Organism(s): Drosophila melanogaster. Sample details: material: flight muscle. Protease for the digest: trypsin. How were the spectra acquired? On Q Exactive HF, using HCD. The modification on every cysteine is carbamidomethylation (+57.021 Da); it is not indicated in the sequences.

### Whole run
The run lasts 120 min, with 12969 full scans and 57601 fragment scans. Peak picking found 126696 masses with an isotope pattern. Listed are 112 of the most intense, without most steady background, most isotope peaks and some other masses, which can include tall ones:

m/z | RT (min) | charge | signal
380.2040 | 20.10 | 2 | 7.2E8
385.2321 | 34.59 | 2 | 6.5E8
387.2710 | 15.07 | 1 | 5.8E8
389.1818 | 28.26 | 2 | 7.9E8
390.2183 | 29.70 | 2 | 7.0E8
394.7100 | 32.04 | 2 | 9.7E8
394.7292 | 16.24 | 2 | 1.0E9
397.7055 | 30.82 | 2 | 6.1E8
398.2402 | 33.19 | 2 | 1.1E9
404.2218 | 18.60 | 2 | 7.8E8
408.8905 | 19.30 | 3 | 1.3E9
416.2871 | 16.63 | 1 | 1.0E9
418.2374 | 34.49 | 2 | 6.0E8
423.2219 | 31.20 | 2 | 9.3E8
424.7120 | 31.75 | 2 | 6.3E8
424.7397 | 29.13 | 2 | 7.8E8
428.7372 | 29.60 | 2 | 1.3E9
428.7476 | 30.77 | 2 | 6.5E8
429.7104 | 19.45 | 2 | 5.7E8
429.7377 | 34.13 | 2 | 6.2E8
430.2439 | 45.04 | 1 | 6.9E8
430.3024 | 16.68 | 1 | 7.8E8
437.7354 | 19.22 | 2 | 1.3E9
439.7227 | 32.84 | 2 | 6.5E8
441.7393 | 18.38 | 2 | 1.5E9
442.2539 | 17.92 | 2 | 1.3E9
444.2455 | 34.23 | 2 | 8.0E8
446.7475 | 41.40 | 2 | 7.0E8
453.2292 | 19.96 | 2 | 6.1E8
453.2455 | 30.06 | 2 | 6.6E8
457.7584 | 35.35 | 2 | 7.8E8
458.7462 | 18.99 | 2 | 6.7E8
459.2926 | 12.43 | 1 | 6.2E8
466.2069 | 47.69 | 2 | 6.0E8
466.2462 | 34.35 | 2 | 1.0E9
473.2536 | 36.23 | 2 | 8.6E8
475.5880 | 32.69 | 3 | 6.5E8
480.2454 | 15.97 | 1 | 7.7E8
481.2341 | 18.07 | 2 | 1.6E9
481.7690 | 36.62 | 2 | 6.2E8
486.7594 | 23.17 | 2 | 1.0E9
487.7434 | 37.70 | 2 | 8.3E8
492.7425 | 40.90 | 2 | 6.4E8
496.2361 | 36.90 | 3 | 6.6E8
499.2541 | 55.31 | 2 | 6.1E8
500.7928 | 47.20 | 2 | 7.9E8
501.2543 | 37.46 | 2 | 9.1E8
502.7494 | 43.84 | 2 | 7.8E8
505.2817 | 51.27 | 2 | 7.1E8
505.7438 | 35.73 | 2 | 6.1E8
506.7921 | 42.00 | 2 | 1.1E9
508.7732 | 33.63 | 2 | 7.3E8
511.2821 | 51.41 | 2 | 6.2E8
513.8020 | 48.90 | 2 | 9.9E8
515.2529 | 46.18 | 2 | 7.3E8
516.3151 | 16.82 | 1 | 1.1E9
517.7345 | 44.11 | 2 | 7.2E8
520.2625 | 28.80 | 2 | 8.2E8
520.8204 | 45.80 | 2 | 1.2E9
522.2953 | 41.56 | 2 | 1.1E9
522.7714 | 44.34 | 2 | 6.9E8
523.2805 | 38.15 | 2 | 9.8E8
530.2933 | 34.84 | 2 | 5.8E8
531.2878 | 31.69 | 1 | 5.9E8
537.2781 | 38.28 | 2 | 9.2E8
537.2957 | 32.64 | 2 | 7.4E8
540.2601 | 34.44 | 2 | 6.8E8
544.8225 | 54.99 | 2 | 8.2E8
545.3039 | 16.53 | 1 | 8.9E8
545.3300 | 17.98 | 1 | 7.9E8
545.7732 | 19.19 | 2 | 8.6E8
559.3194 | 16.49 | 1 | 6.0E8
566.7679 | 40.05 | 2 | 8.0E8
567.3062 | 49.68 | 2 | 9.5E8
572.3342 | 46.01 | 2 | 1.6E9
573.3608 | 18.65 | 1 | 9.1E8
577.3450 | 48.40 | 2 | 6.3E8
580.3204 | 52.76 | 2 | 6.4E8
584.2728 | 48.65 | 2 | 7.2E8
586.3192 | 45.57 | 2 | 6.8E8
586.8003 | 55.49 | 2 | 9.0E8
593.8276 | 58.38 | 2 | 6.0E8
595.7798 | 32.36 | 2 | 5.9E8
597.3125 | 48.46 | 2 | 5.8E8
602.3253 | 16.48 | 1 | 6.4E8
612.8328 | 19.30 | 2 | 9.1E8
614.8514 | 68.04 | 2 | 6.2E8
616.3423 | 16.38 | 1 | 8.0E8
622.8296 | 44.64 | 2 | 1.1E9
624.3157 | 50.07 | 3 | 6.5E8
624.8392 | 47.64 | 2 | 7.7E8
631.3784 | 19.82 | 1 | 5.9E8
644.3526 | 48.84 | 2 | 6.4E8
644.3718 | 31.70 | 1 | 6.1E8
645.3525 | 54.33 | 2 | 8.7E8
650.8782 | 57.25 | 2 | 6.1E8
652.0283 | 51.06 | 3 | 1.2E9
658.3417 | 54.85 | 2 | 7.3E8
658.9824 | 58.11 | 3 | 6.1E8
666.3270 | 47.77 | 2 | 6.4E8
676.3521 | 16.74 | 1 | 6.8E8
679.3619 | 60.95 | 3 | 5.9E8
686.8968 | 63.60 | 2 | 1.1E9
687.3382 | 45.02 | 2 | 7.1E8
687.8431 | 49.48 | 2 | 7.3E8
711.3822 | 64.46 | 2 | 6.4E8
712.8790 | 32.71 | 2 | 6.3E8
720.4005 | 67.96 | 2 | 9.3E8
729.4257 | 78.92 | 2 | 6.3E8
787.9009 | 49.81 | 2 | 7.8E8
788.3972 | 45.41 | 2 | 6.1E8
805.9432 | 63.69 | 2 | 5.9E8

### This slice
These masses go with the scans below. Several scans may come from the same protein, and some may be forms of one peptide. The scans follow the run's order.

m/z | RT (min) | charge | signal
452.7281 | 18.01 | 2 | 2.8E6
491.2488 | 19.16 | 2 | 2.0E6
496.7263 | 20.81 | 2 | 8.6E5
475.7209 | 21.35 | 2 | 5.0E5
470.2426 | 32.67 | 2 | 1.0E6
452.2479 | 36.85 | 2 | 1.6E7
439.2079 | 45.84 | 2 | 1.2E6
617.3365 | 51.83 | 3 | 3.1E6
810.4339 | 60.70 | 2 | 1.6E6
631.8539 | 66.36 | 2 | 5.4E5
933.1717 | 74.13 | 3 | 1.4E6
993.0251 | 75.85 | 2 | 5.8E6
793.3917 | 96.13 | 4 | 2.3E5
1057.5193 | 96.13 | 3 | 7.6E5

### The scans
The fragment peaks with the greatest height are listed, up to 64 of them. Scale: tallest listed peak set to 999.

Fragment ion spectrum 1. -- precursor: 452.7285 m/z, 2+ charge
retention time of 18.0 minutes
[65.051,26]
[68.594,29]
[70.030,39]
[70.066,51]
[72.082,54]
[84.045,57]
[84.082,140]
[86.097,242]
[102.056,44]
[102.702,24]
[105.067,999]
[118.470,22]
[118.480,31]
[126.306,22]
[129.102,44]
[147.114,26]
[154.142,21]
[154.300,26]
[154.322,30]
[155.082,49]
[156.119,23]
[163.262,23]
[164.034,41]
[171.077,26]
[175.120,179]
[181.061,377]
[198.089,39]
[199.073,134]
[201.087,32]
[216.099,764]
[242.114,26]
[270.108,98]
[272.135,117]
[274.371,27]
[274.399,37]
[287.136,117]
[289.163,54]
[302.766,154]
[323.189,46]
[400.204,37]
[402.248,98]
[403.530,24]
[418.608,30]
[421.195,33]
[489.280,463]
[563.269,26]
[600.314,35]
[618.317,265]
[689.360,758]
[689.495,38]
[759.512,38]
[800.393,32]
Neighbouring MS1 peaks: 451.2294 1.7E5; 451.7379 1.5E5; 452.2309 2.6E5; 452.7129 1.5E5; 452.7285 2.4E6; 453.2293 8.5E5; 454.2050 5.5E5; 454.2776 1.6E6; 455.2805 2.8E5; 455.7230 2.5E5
Proposed peptide: SQAESINR [very high, 99%]
Assigned peaks: b2 at 216.099, y6 at 689.360, y4 at 489.280, y5 at 618.317, immonium L/I at 86.097, y1 at 175.120, b2-NH3 at 199.073, b3 at 287.136, y2-NH3 at 272.135, b3-NH3 at 270.108, y3 at 402.248, immonium E-H2O at 84.045, y2 at 289.163, immonium E at 102.056, b2-H2O at 198.089, y7-H2O++ at 400.204, y5-H2O at 600.314, int(AE) at 201.087, y7-NH3 at 800.393

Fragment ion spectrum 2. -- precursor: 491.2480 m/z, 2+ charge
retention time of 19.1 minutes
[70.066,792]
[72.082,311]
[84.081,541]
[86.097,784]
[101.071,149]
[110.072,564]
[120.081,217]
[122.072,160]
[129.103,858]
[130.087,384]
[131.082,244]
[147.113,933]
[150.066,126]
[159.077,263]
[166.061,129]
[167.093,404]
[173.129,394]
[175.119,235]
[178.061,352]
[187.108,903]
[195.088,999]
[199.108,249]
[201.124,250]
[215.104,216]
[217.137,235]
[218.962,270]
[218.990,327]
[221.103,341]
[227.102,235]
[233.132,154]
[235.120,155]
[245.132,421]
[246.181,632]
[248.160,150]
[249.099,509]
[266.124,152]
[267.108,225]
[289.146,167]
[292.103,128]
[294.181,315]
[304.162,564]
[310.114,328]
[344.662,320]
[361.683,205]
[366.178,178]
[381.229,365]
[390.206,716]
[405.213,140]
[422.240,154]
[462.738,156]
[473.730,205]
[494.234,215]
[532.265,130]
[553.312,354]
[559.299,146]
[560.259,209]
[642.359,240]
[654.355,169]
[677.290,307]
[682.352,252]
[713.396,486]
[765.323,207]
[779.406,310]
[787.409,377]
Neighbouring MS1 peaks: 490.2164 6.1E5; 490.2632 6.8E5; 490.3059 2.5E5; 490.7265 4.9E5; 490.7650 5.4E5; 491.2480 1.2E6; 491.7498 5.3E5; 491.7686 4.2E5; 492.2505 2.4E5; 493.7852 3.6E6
Proposed peptide: GHDLHQFK [very high, 99%]
Assigned peaks: b2 at 195.088, y1 at 147.113, y1-H2O at 129.103, immonium L/I at 86.097, immonium H at 110.072, immonium K-NH3 at 84.081, a2 at 167.093, y1-NH3 at 130.087, y6 at 787.409, b3 at 310.114, b6++ at 344.662, y2 at 294.181, immonium F at 120.081, int(DLHQ) at 494.234, b5 at 560.259, int(HDL) at 366.178, y7++ at 462.738, y3 at 422.240, immonium Q at 101.071, y4 at 559.299, y3-NH3 at 405.213, a5 at 532.265, b3-H2O at 292.103

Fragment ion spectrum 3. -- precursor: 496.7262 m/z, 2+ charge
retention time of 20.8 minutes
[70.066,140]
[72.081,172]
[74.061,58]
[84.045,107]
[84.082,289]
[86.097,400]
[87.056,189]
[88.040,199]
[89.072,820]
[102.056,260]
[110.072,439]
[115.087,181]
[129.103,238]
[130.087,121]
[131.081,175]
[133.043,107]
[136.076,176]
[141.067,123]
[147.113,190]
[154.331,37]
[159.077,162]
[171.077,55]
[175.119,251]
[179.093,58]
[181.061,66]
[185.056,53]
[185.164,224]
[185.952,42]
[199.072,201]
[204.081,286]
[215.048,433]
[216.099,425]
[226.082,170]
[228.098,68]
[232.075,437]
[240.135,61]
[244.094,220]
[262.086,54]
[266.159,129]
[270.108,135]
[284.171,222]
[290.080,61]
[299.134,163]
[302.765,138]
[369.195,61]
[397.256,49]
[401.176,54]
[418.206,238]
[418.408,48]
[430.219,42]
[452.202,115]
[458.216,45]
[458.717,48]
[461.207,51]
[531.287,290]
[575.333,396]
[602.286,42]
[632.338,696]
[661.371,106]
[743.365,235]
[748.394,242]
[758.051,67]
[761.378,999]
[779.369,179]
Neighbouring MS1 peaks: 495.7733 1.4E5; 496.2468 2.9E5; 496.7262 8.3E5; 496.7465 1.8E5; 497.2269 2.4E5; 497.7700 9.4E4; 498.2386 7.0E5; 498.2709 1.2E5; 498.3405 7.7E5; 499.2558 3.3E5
Proposed peptide: ACETLNER [very high, 99%]
Assigned peaks: y6 at 761.378, y5 at 632.338, b2 at 232.075, immonium L/I at 86.097, y4 at 531.287, a2 at 204.081, immonium E at 102.056, y1 at 175.119, y3 at 418.206, y6-H2O at 743.365, immonium N at 87.056, y7-H2O++ at 452.202, immonium C(cam) at 133.043, immonium E-H2O at 84.045, immonium T at 74.061, y3-NH3 at 401.176, y7++ at 461.207

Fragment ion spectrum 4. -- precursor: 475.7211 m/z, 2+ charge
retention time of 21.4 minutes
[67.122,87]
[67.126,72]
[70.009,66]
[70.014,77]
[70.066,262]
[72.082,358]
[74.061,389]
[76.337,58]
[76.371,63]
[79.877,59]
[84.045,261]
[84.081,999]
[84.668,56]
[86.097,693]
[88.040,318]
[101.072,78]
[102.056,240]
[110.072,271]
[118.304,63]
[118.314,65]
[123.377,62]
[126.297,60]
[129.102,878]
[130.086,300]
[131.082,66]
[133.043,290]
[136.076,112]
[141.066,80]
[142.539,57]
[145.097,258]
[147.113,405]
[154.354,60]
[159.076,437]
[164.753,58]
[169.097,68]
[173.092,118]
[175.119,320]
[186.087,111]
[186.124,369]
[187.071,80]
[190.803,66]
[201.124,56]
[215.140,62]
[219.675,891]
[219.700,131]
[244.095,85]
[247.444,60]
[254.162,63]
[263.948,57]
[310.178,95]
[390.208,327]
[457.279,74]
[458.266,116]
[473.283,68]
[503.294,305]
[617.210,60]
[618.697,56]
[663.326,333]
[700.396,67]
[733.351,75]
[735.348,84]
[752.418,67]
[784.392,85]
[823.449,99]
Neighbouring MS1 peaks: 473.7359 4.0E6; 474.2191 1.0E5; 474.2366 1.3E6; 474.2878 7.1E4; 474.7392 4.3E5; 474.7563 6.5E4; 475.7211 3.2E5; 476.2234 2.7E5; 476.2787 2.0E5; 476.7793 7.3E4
Proposed peptide: TGECLTNR [very high, 98%]
Assigned peaks: immonium L/I at 86.097, b2 at 159.076, a1 at 74.061, y5 at 663.326, y3 at 390.208, y1 at 175.119, y4 at 503.294, immonium C(cam) at 133.043, immonium E-H2O at 84.045, immonium E at 102.056, b2-H2O at 141.066, a2 at 131.082

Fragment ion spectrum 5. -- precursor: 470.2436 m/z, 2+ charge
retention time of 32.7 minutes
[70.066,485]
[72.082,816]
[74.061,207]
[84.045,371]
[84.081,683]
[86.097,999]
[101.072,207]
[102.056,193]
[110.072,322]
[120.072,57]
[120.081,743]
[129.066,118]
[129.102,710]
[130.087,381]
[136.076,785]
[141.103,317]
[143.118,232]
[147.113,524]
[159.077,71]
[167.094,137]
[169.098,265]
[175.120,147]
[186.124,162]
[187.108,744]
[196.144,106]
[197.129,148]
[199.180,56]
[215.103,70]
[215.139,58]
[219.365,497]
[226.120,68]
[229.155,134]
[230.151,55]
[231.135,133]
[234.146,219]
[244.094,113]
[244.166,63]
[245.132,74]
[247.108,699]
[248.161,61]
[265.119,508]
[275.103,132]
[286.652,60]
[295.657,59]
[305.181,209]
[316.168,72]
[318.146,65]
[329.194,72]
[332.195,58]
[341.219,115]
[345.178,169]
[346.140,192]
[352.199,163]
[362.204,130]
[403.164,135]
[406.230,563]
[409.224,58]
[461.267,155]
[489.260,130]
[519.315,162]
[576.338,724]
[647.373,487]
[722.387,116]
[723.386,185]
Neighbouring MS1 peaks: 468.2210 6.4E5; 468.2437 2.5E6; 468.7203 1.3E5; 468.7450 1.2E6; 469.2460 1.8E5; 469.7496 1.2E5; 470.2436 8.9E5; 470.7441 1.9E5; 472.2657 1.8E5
Proposed peptide: EYAGLTGTK [very high, 99%]
Assigned peaks: immonium L/I at 86.097, immonium Y at 136.076, y6 at 576.338, y1-H2O at 129.102, immonium K-NH3 at 84.081, y4 at 406.230, y1 at 147.113, a2 at 265.119, y7 at 647.373, y1-NH3 at 130.087, immonium E-H2O at 84.045, y3 at 305.181, immonium T at 74.061, a1 at 102.056, b3-H2O at 346.140, y5 at 519.315, b4-H2O at 403.164, y2-NH3 at 231.135, b2-H2O at 275.103, y2 at 248.161, y2-H2O at 230.151

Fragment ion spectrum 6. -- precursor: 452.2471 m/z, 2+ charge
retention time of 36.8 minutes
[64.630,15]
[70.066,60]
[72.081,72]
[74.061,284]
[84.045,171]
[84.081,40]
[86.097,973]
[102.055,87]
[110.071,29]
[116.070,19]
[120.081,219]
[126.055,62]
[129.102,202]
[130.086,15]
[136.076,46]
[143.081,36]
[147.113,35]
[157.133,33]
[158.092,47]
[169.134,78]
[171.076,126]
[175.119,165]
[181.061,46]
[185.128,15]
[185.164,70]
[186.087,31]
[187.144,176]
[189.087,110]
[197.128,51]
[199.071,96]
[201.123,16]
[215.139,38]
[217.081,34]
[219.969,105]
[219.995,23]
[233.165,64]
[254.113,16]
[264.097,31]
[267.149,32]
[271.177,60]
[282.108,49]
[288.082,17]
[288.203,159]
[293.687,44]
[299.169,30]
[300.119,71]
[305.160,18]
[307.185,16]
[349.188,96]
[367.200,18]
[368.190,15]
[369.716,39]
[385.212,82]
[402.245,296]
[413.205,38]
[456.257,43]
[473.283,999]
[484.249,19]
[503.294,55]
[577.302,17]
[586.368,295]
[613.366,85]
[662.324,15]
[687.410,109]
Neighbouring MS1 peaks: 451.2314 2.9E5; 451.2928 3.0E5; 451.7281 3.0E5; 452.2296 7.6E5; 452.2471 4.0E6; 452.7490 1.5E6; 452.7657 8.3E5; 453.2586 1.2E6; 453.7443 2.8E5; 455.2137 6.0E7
Proposed peptide: ESVVSNIR [low, 40%]; or STIAENIR [very low, 10%]
More than one sequence is compatible with the scan.
Assigned peaks, assuming the first: immonium L/I at 86.097, y3 at 402.245, immonium E-H2O at 84.045, y1 at 175.119, y2 at 288.203, a2 at 189.087, y6 at 687.410, b2-H2O at 199.071, a1 at 102.055, immonium V at 72.081, y2-NH3 at 271.177, y1-NH3 at 158.092, b2 at 217.081

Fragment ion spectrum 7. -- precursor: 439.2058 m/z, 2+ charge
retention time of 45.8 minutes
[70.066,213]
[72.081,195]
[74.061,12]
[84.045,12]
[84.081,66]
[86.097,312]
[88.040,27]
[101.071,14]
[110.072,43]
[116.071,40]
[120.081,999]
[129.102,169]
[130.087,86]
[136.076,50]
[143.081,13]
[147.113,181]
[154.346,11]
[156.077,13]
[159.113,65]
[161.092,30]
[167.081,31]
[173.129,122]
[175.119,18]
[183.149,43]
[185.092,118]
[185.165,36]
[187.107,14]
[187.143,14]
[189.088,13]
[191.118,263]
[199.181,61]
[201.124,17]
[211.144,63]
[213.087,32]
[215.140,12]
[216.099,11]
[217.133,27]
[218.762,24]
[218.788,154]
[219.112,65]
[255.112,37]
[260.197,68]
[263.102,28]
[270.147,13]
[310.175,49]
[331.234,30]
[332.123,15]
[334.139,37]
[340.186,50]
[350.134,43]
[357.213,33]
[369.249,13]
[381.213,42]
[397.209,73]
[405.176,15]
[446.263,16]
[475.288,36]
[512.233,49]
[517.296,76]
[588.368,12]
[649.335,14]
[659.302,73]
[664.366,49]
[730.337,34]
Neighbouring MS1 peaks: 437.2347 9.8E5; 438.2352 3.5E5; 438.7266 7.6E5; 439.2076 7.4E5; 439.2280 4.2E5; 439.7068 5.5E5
Proposed peptide: FAFDSYK [high, 90%]
Assigned peaks: immonium F at 120.081, a2 at 191.118, y1 at 147.113, y1-H2O at 129.102, y1-NH3 at 130.087, y3 at 397.209, y5 at 659.302, immonium K-NH3 at 84.081, b2 at 219.112, immonium Y at 136.076, y4 at 512.233, y2 at 310.175, int(FDS) at 350.134, int(AFD) at 334.139, y6 at 730.337, int(FD) at 263.102, immonium D at 88.040, int(FDS-H2O) at 332.123

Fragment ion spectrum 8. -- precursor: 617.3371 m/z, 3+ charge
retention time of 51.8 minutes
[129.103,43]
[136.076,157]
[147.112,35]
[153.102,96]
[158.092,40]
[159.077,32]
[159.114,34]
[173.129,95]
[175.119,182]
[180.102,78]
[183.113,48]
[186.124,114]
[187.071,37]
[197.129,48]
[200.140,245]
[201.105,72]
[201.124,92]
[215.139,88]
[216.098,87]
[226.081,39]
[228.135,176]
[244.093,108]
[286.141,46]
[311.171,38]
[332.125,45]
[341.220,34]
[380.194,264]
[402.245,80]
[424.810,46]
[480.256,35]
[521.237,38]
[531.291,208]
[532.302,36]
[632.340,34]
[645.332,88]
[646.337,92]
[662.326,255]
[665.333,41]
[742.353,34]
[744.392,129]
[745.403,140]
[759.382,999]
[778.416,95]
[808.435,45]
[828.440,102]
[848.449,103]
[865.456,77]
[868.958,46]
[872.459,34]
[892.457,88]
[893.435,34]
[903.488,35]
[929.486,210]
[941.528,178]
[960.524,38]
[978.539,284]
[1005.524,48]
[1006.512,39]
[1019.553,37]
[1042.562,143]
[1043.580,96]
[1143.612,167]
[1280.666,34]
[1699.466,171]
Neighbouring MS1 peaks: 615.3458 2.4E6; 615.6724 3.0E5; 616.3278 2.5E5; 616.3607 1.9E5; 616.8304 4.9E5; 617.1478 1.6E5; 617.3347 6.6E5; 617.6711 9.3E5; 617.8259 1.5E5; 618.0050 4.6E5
Proposed peptide: ISQVAAHTLGIPMEQVR [very high, 99%]
Assigned peaks: y6 at 759.382, b10 at 978.539, y6++ at 380.194, y5 at 662.326, int(QV-CO) at 200.140, y8 at 929.486, y4 at 531.291, y1 at 175.119, int(QV) at 228.135, y10 at 1143.612, y9 at 1042.562, a2 at 173.129, b2 at 201.124, int(TL) at 215.139, int(SQ) at 216.098, y3 at 402.245, b2-H2O at 183.113, int(TL-H2O) at 197.129, y16++ at 868.958, b8 at 808.435, y1-NH3 at 158.092, b10-H2O at 960.524, b3-H2O at 311.171, b9-H2O at 903.488, y11 at 1280.666, y7 at 872.459, y6-NH3 at 742.353, y11-NH3++ at 632.340

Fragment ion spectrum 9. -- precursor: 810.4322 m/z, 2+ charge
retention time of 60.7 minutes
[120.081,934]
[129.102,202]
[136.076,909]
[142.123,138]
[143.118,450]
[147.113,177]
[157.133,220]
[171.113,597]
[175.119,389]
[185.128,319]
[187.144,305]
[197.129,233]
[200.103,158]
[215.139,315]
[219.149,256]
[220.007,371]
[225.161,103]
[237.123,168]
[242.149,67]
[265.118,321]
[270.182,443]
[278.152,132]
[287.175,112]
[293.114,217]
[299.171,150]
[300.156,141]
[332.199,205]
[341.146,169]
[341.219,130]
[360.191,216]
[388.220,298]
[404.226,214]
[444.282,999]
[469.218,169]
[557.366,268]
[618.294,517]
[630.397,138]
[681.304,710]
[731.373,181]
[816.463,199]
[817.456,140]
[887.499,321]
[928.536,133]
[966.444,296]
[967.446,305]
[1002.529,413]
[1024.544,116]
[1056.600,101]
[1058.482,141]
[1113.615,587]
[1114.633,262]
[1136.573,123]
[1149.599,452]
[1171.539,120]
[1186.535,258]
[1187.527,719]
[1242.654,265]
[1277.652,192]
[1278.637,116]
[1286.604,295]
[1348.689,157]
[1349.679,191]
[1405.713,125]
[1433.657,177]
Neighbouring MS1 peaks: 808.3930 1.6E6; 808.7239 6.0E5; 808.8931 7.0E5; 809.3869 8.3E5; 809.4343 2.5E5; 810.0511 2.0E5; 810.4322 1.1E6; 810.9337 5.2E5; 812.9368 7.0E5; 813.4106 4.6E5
Proposed peptide: LTYEGGAEEILPSLK [very high, 99%]
Assigned peaks: y4 at 444.282, immonium Y at 136.076, y11 at 1113.615, b2 at 215.139, a2 at 187.144, y5 at 557.366, y12 at 1242.654, b2-H2O at 197.129, b3-H2O at 360.191, y1-H2O at 129.102, y1 at 147.113, y8 at 928.536, y13 at 1405.713, y10 at 1056.600
Probably co-isolated: AVVAQFDAGELITQR (2+, m/z 809.43): b2 at 171.113, y1 at 175.119, b3 at 270.182, b4 at 341.219, y3 at 404.226, y5 at 630.397, b7 at 731.373, y7 at 816.463, y8 at 887.499, y9 at 1002.529, y11 at 1277.652, y12 at 1348.689

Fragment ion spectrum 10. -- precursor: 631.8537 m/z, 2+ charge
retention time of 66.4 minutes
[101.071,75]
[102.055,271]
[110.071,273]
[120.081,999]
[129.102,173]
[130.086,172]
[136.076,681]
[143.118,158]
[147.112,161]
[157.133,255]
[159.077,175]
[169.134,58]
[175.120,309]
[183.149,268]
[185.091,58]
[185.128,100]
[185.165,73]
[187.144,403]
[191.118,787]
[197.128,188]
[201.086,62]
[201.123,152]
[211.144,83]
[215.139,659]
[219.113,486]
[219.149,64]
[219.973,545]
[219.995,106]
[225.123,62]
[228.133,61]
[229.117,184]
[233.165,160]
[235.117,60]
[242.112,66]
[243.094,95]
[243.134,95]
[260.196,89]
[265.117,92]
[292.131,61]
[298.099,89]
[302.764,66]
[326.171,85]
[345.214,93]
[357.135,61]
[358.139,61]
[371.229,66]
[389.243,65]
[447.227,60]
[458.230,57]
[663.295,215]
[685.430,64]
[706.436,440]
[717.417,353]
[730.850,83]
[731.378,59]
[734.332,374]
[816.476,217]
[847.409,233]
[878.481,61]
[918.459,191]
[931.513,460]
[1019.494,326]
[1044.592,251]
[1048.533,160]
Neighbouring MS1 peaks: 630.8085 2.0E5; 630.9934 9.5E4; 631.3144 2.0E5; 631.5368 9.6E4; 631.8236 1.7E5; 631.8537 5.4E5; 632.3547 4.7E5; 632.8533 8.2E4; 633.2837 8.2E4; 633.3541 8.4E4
Proposed peptide: AFIDVSGLAELK [very high, 99%]
Assigned peaks: immonium F at 120.081, a2 at 191.118, b2 at 219.113, y9 at 931.513, y7 at 717.417, immonium E at 102.055, y10 at 1044.592, y8 at 816.476, y1-H2O at 129.102, y1-NH3 at 130.086, y1 at 147.112, y2 at 260.196, y3-H2O at 371.229, y3 at 389.243, b4 at 447.227

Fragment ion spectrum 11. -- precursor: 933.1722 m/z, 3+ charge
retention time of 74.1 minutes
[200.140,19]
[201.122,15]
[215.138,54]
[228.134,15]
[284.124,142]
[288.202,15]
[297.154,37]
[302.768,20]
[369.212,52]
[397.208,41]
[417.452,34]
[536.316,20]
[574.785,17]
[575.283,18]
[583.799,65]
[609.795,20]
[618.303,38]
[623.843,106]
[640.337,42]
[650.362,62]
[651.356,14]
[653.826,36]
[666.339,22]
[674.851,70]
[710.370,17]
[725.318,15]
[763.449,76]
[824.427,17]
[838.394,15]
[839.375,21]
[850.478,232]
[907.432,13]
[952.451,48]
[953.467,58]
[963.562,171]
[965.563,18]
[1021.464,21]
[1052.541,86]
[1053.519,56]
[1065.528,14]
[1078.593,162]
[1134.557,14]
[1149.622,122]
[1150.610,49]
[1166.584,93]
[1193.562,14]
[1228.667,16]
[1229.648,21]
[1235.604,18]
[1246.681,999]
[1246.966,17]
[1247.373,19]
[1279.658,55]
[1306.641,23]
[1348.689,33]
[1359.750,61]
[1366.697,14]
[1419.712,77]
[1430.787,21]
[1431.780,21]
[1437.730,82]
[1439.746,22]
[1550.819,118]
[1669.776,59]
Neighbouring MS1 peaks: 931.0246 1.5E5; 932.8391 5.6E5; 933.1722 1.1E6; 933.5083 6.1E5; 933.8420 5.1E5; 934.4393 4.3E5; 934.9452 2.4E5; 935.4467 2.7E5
Proposed peptide: ITINGTSHEVNLSALPADISLNTFIR isolated at M+1 [very high, 99%]
Assigned peaks: y11 at 1246.681, y7 at 850.478, y8 at 963.562, y9 at 1078.593, int(PAD) at 284.124, y10 at 1149.622, b15 at 1550.819, y11++ at 623.843, b11 at 1166.584, b10 at 1052.541, b14 at 1437.730, b14-H2O at 1419.712, y6 at 763.449, b13-H2O++ at 674.851, b11++ at 583.799, y5 at 650.362, y12 at 1359.750, b9 at 953.467, b12 at 1279.658, b2 at 215.138, int(SALP) at 369.212, b12++ at 640.337, int(LPAD) at 397.208, b13-H2O at 1348.689, y13 isotope at 1431.780, y11-NH3 at 1229.648, y13 at 1430.787, y4 at 536.316, int(IN-CO) at 200.140, b11-NH3++ at 575.283, b11-H2O++ at 574.785, b14-H2O++ at 710.370, b8 at 824.427, y11-H2O at 1228.667, y2 at 288.202, int(LS) at 201.122, int(IN) at 228.134, b13 at 1366.697

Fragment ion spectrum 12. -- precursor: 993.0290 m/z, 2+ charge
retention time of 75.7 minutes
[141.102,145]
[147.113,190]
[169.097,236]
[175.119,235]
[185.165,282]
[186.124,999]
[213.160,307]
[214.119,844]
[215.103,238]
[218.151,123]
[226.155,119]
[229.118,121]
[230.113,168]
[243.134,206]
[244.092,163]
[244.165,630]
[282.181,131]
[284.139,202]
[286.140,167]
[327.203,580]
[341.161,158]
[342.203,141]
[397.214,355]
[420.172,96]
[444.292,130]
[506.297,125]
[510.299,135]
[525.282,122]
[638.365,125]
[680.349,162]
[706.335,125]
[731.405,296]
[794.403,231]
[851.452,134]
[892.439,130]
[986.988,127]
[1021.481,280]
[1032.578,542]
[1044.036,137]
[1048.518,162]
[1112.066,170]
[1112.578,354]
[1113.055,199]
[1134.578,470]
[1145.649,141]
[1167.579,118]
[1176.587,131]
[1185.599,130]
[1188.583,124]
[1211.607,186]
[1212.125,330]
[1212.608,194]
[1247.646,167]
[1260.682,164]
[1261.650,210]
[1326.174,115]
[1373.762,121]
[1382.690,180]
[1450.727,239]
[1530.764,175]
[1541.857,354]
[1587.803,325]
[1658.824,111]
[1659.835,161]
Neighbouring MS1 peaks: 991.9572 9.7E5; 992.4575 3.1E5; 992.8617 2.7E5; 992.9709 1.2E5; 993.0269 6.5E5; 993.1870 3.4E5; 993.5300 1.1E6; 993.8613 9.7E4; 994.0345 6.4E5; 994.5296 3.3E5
Proposed peptide: VDTQPALDLPGVVAYLDAK [high, 90%]
Assigned peaks: y10 at 1032.578, y15 at 1541.857, b2 at 215.103, y1 at 147.113, y12 at 1260.682, y6 at 680.349, y11 at 1145.649, y2 at 218.151, y13 at 1373.762
Probably co-isolated: NVLAGPWLIEDDTAFVPK (2+, m/z 993.02): b2 at 214.119, y2 at 244.165, b3 at 327.203, y8 at 892.439, y9 at 1021.481, y11 at 1247.646, y14 at 1587.803

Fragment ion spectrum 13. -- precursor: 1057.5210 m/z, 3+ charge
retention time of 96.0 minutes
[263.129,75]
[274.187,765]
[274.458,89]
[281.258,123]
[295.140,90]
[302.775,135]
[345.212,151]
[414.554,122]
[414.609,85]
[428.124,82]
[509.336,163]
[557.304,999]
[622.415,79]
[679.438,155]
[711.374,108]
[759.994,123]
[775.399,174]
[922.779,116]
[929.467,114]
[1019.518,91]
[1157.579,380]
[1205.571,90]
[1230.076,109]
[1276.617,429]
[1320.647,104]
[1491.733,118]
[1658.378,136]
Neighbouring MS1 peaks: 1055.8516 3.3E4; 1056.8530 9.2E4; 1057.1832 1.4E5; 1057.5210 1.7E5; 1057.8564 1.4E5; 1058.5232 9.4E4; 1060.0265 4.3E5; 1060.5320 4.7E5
Proposed peptide: APGSVEGIAMMENIIEHIAFETGVDPADVR isolated at M+2 [low, 50%]; or APGSVEGIAMMEN(deam)IIEHIAFETGVDPADVR isolated at M+1 [very low, 5%]
The 1 Da shift has two readings: isotope or deamidation.
Assigned peaks, assuming the first: y5 at 557.304, y2 at 274.187, y12 at 1276.617, y28-H2O++ at 1491.733, y9 at 929.467, b4-H2O at 295.140, y11 at 1205.571

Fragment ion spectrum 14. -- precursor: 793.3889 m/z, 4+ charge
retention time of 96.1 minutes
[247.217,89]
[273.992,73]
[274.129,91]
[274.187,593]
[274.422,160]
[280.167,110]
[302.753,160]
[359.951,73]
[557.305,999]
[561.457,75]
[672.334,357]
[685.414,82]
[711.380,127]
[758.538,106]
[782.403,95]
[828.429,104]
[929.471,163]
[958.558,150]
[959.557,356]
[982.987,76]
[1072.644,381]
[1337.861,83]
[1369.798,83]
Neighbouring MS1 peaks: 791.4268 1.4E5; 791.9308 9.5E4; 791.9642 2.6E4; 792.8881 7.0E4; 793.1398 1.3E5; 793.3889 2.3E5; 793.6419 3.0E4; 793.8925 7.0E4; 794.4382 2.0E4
Proposed peptide: APGSVEGIAMMENIIEHIAFETGVDPADVR isolated at M+2 [very low, 35%]; or APGSVEGIAMMEN(deam)IIEHIAFETGVDPADVR isolated at M+1 [very low, 20%]
The 1 Da shift has two readings: isotope or deamidation.
Assigned peaks, assuming the first: y5 at 557.305, y2 at 274.187, y6 at 672.334, y9 at 929.471, b8 at 711.380, y8 at 828.429, b9 at 782.403

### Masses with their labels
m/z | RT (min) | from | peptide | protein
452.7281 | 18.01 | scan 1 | SQAESINR | Endoplasmic reticulum transmembrane protein (Q9W0M4)
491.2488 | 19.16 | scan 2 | GHDLHQFK | mRpS5
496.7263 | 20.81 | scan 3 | ACETLNER | AOX1
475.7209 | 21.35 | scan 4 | TGECLTNR | AOX1
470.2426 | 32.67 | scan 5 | EYAGLTGTK | AOX1
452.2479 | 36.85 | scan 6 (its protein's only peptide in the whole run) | ESVVSNIR (only a guess) | Ir94c, if the peptide is right (rests on one peptide)
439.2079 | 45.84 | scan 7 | FAFDSYK | AOX1
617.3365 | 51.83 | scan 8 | ISQVAAHTLGIPMEQVR | AOX1
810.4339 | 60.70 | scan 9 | LTYEGGAEEILPSLK | AOX1
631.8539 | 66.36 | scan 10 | AFIDVSGLAELK | AOX1
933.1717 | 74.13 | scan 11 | ITINGTSHEVNLSALPADISLNTFIR isolated at M+1 | AOX1
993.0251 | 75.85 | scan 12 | VDTQPALDLPGVVAYLDAK | AOX1
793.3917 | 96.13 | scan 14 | APGSVEGIAMMENIIEHIAFETGVDPADVR isolated at M+2 (only a guess) | AOX1, if the peptide is right
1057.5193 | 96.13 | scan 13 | APGSVEGIAMMENIIEHIAFETGVDPADVR isolated at M+2 (uncertain) | AOX1, if the peptide is right

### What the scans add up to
- Scans 3, 4, 5, 7, 8, 9, 10, 11 and 12: 9 peptides of Aldehyde oxidase 1 (AOX1, Q9VF53). These scans cover residues 5-39, 257-268, 395-401, 588-606, 663-677, 1012-1028, 1059-1066 and 1172-1179 of its 1273 residues. Scans 13 and 14 may belong here too.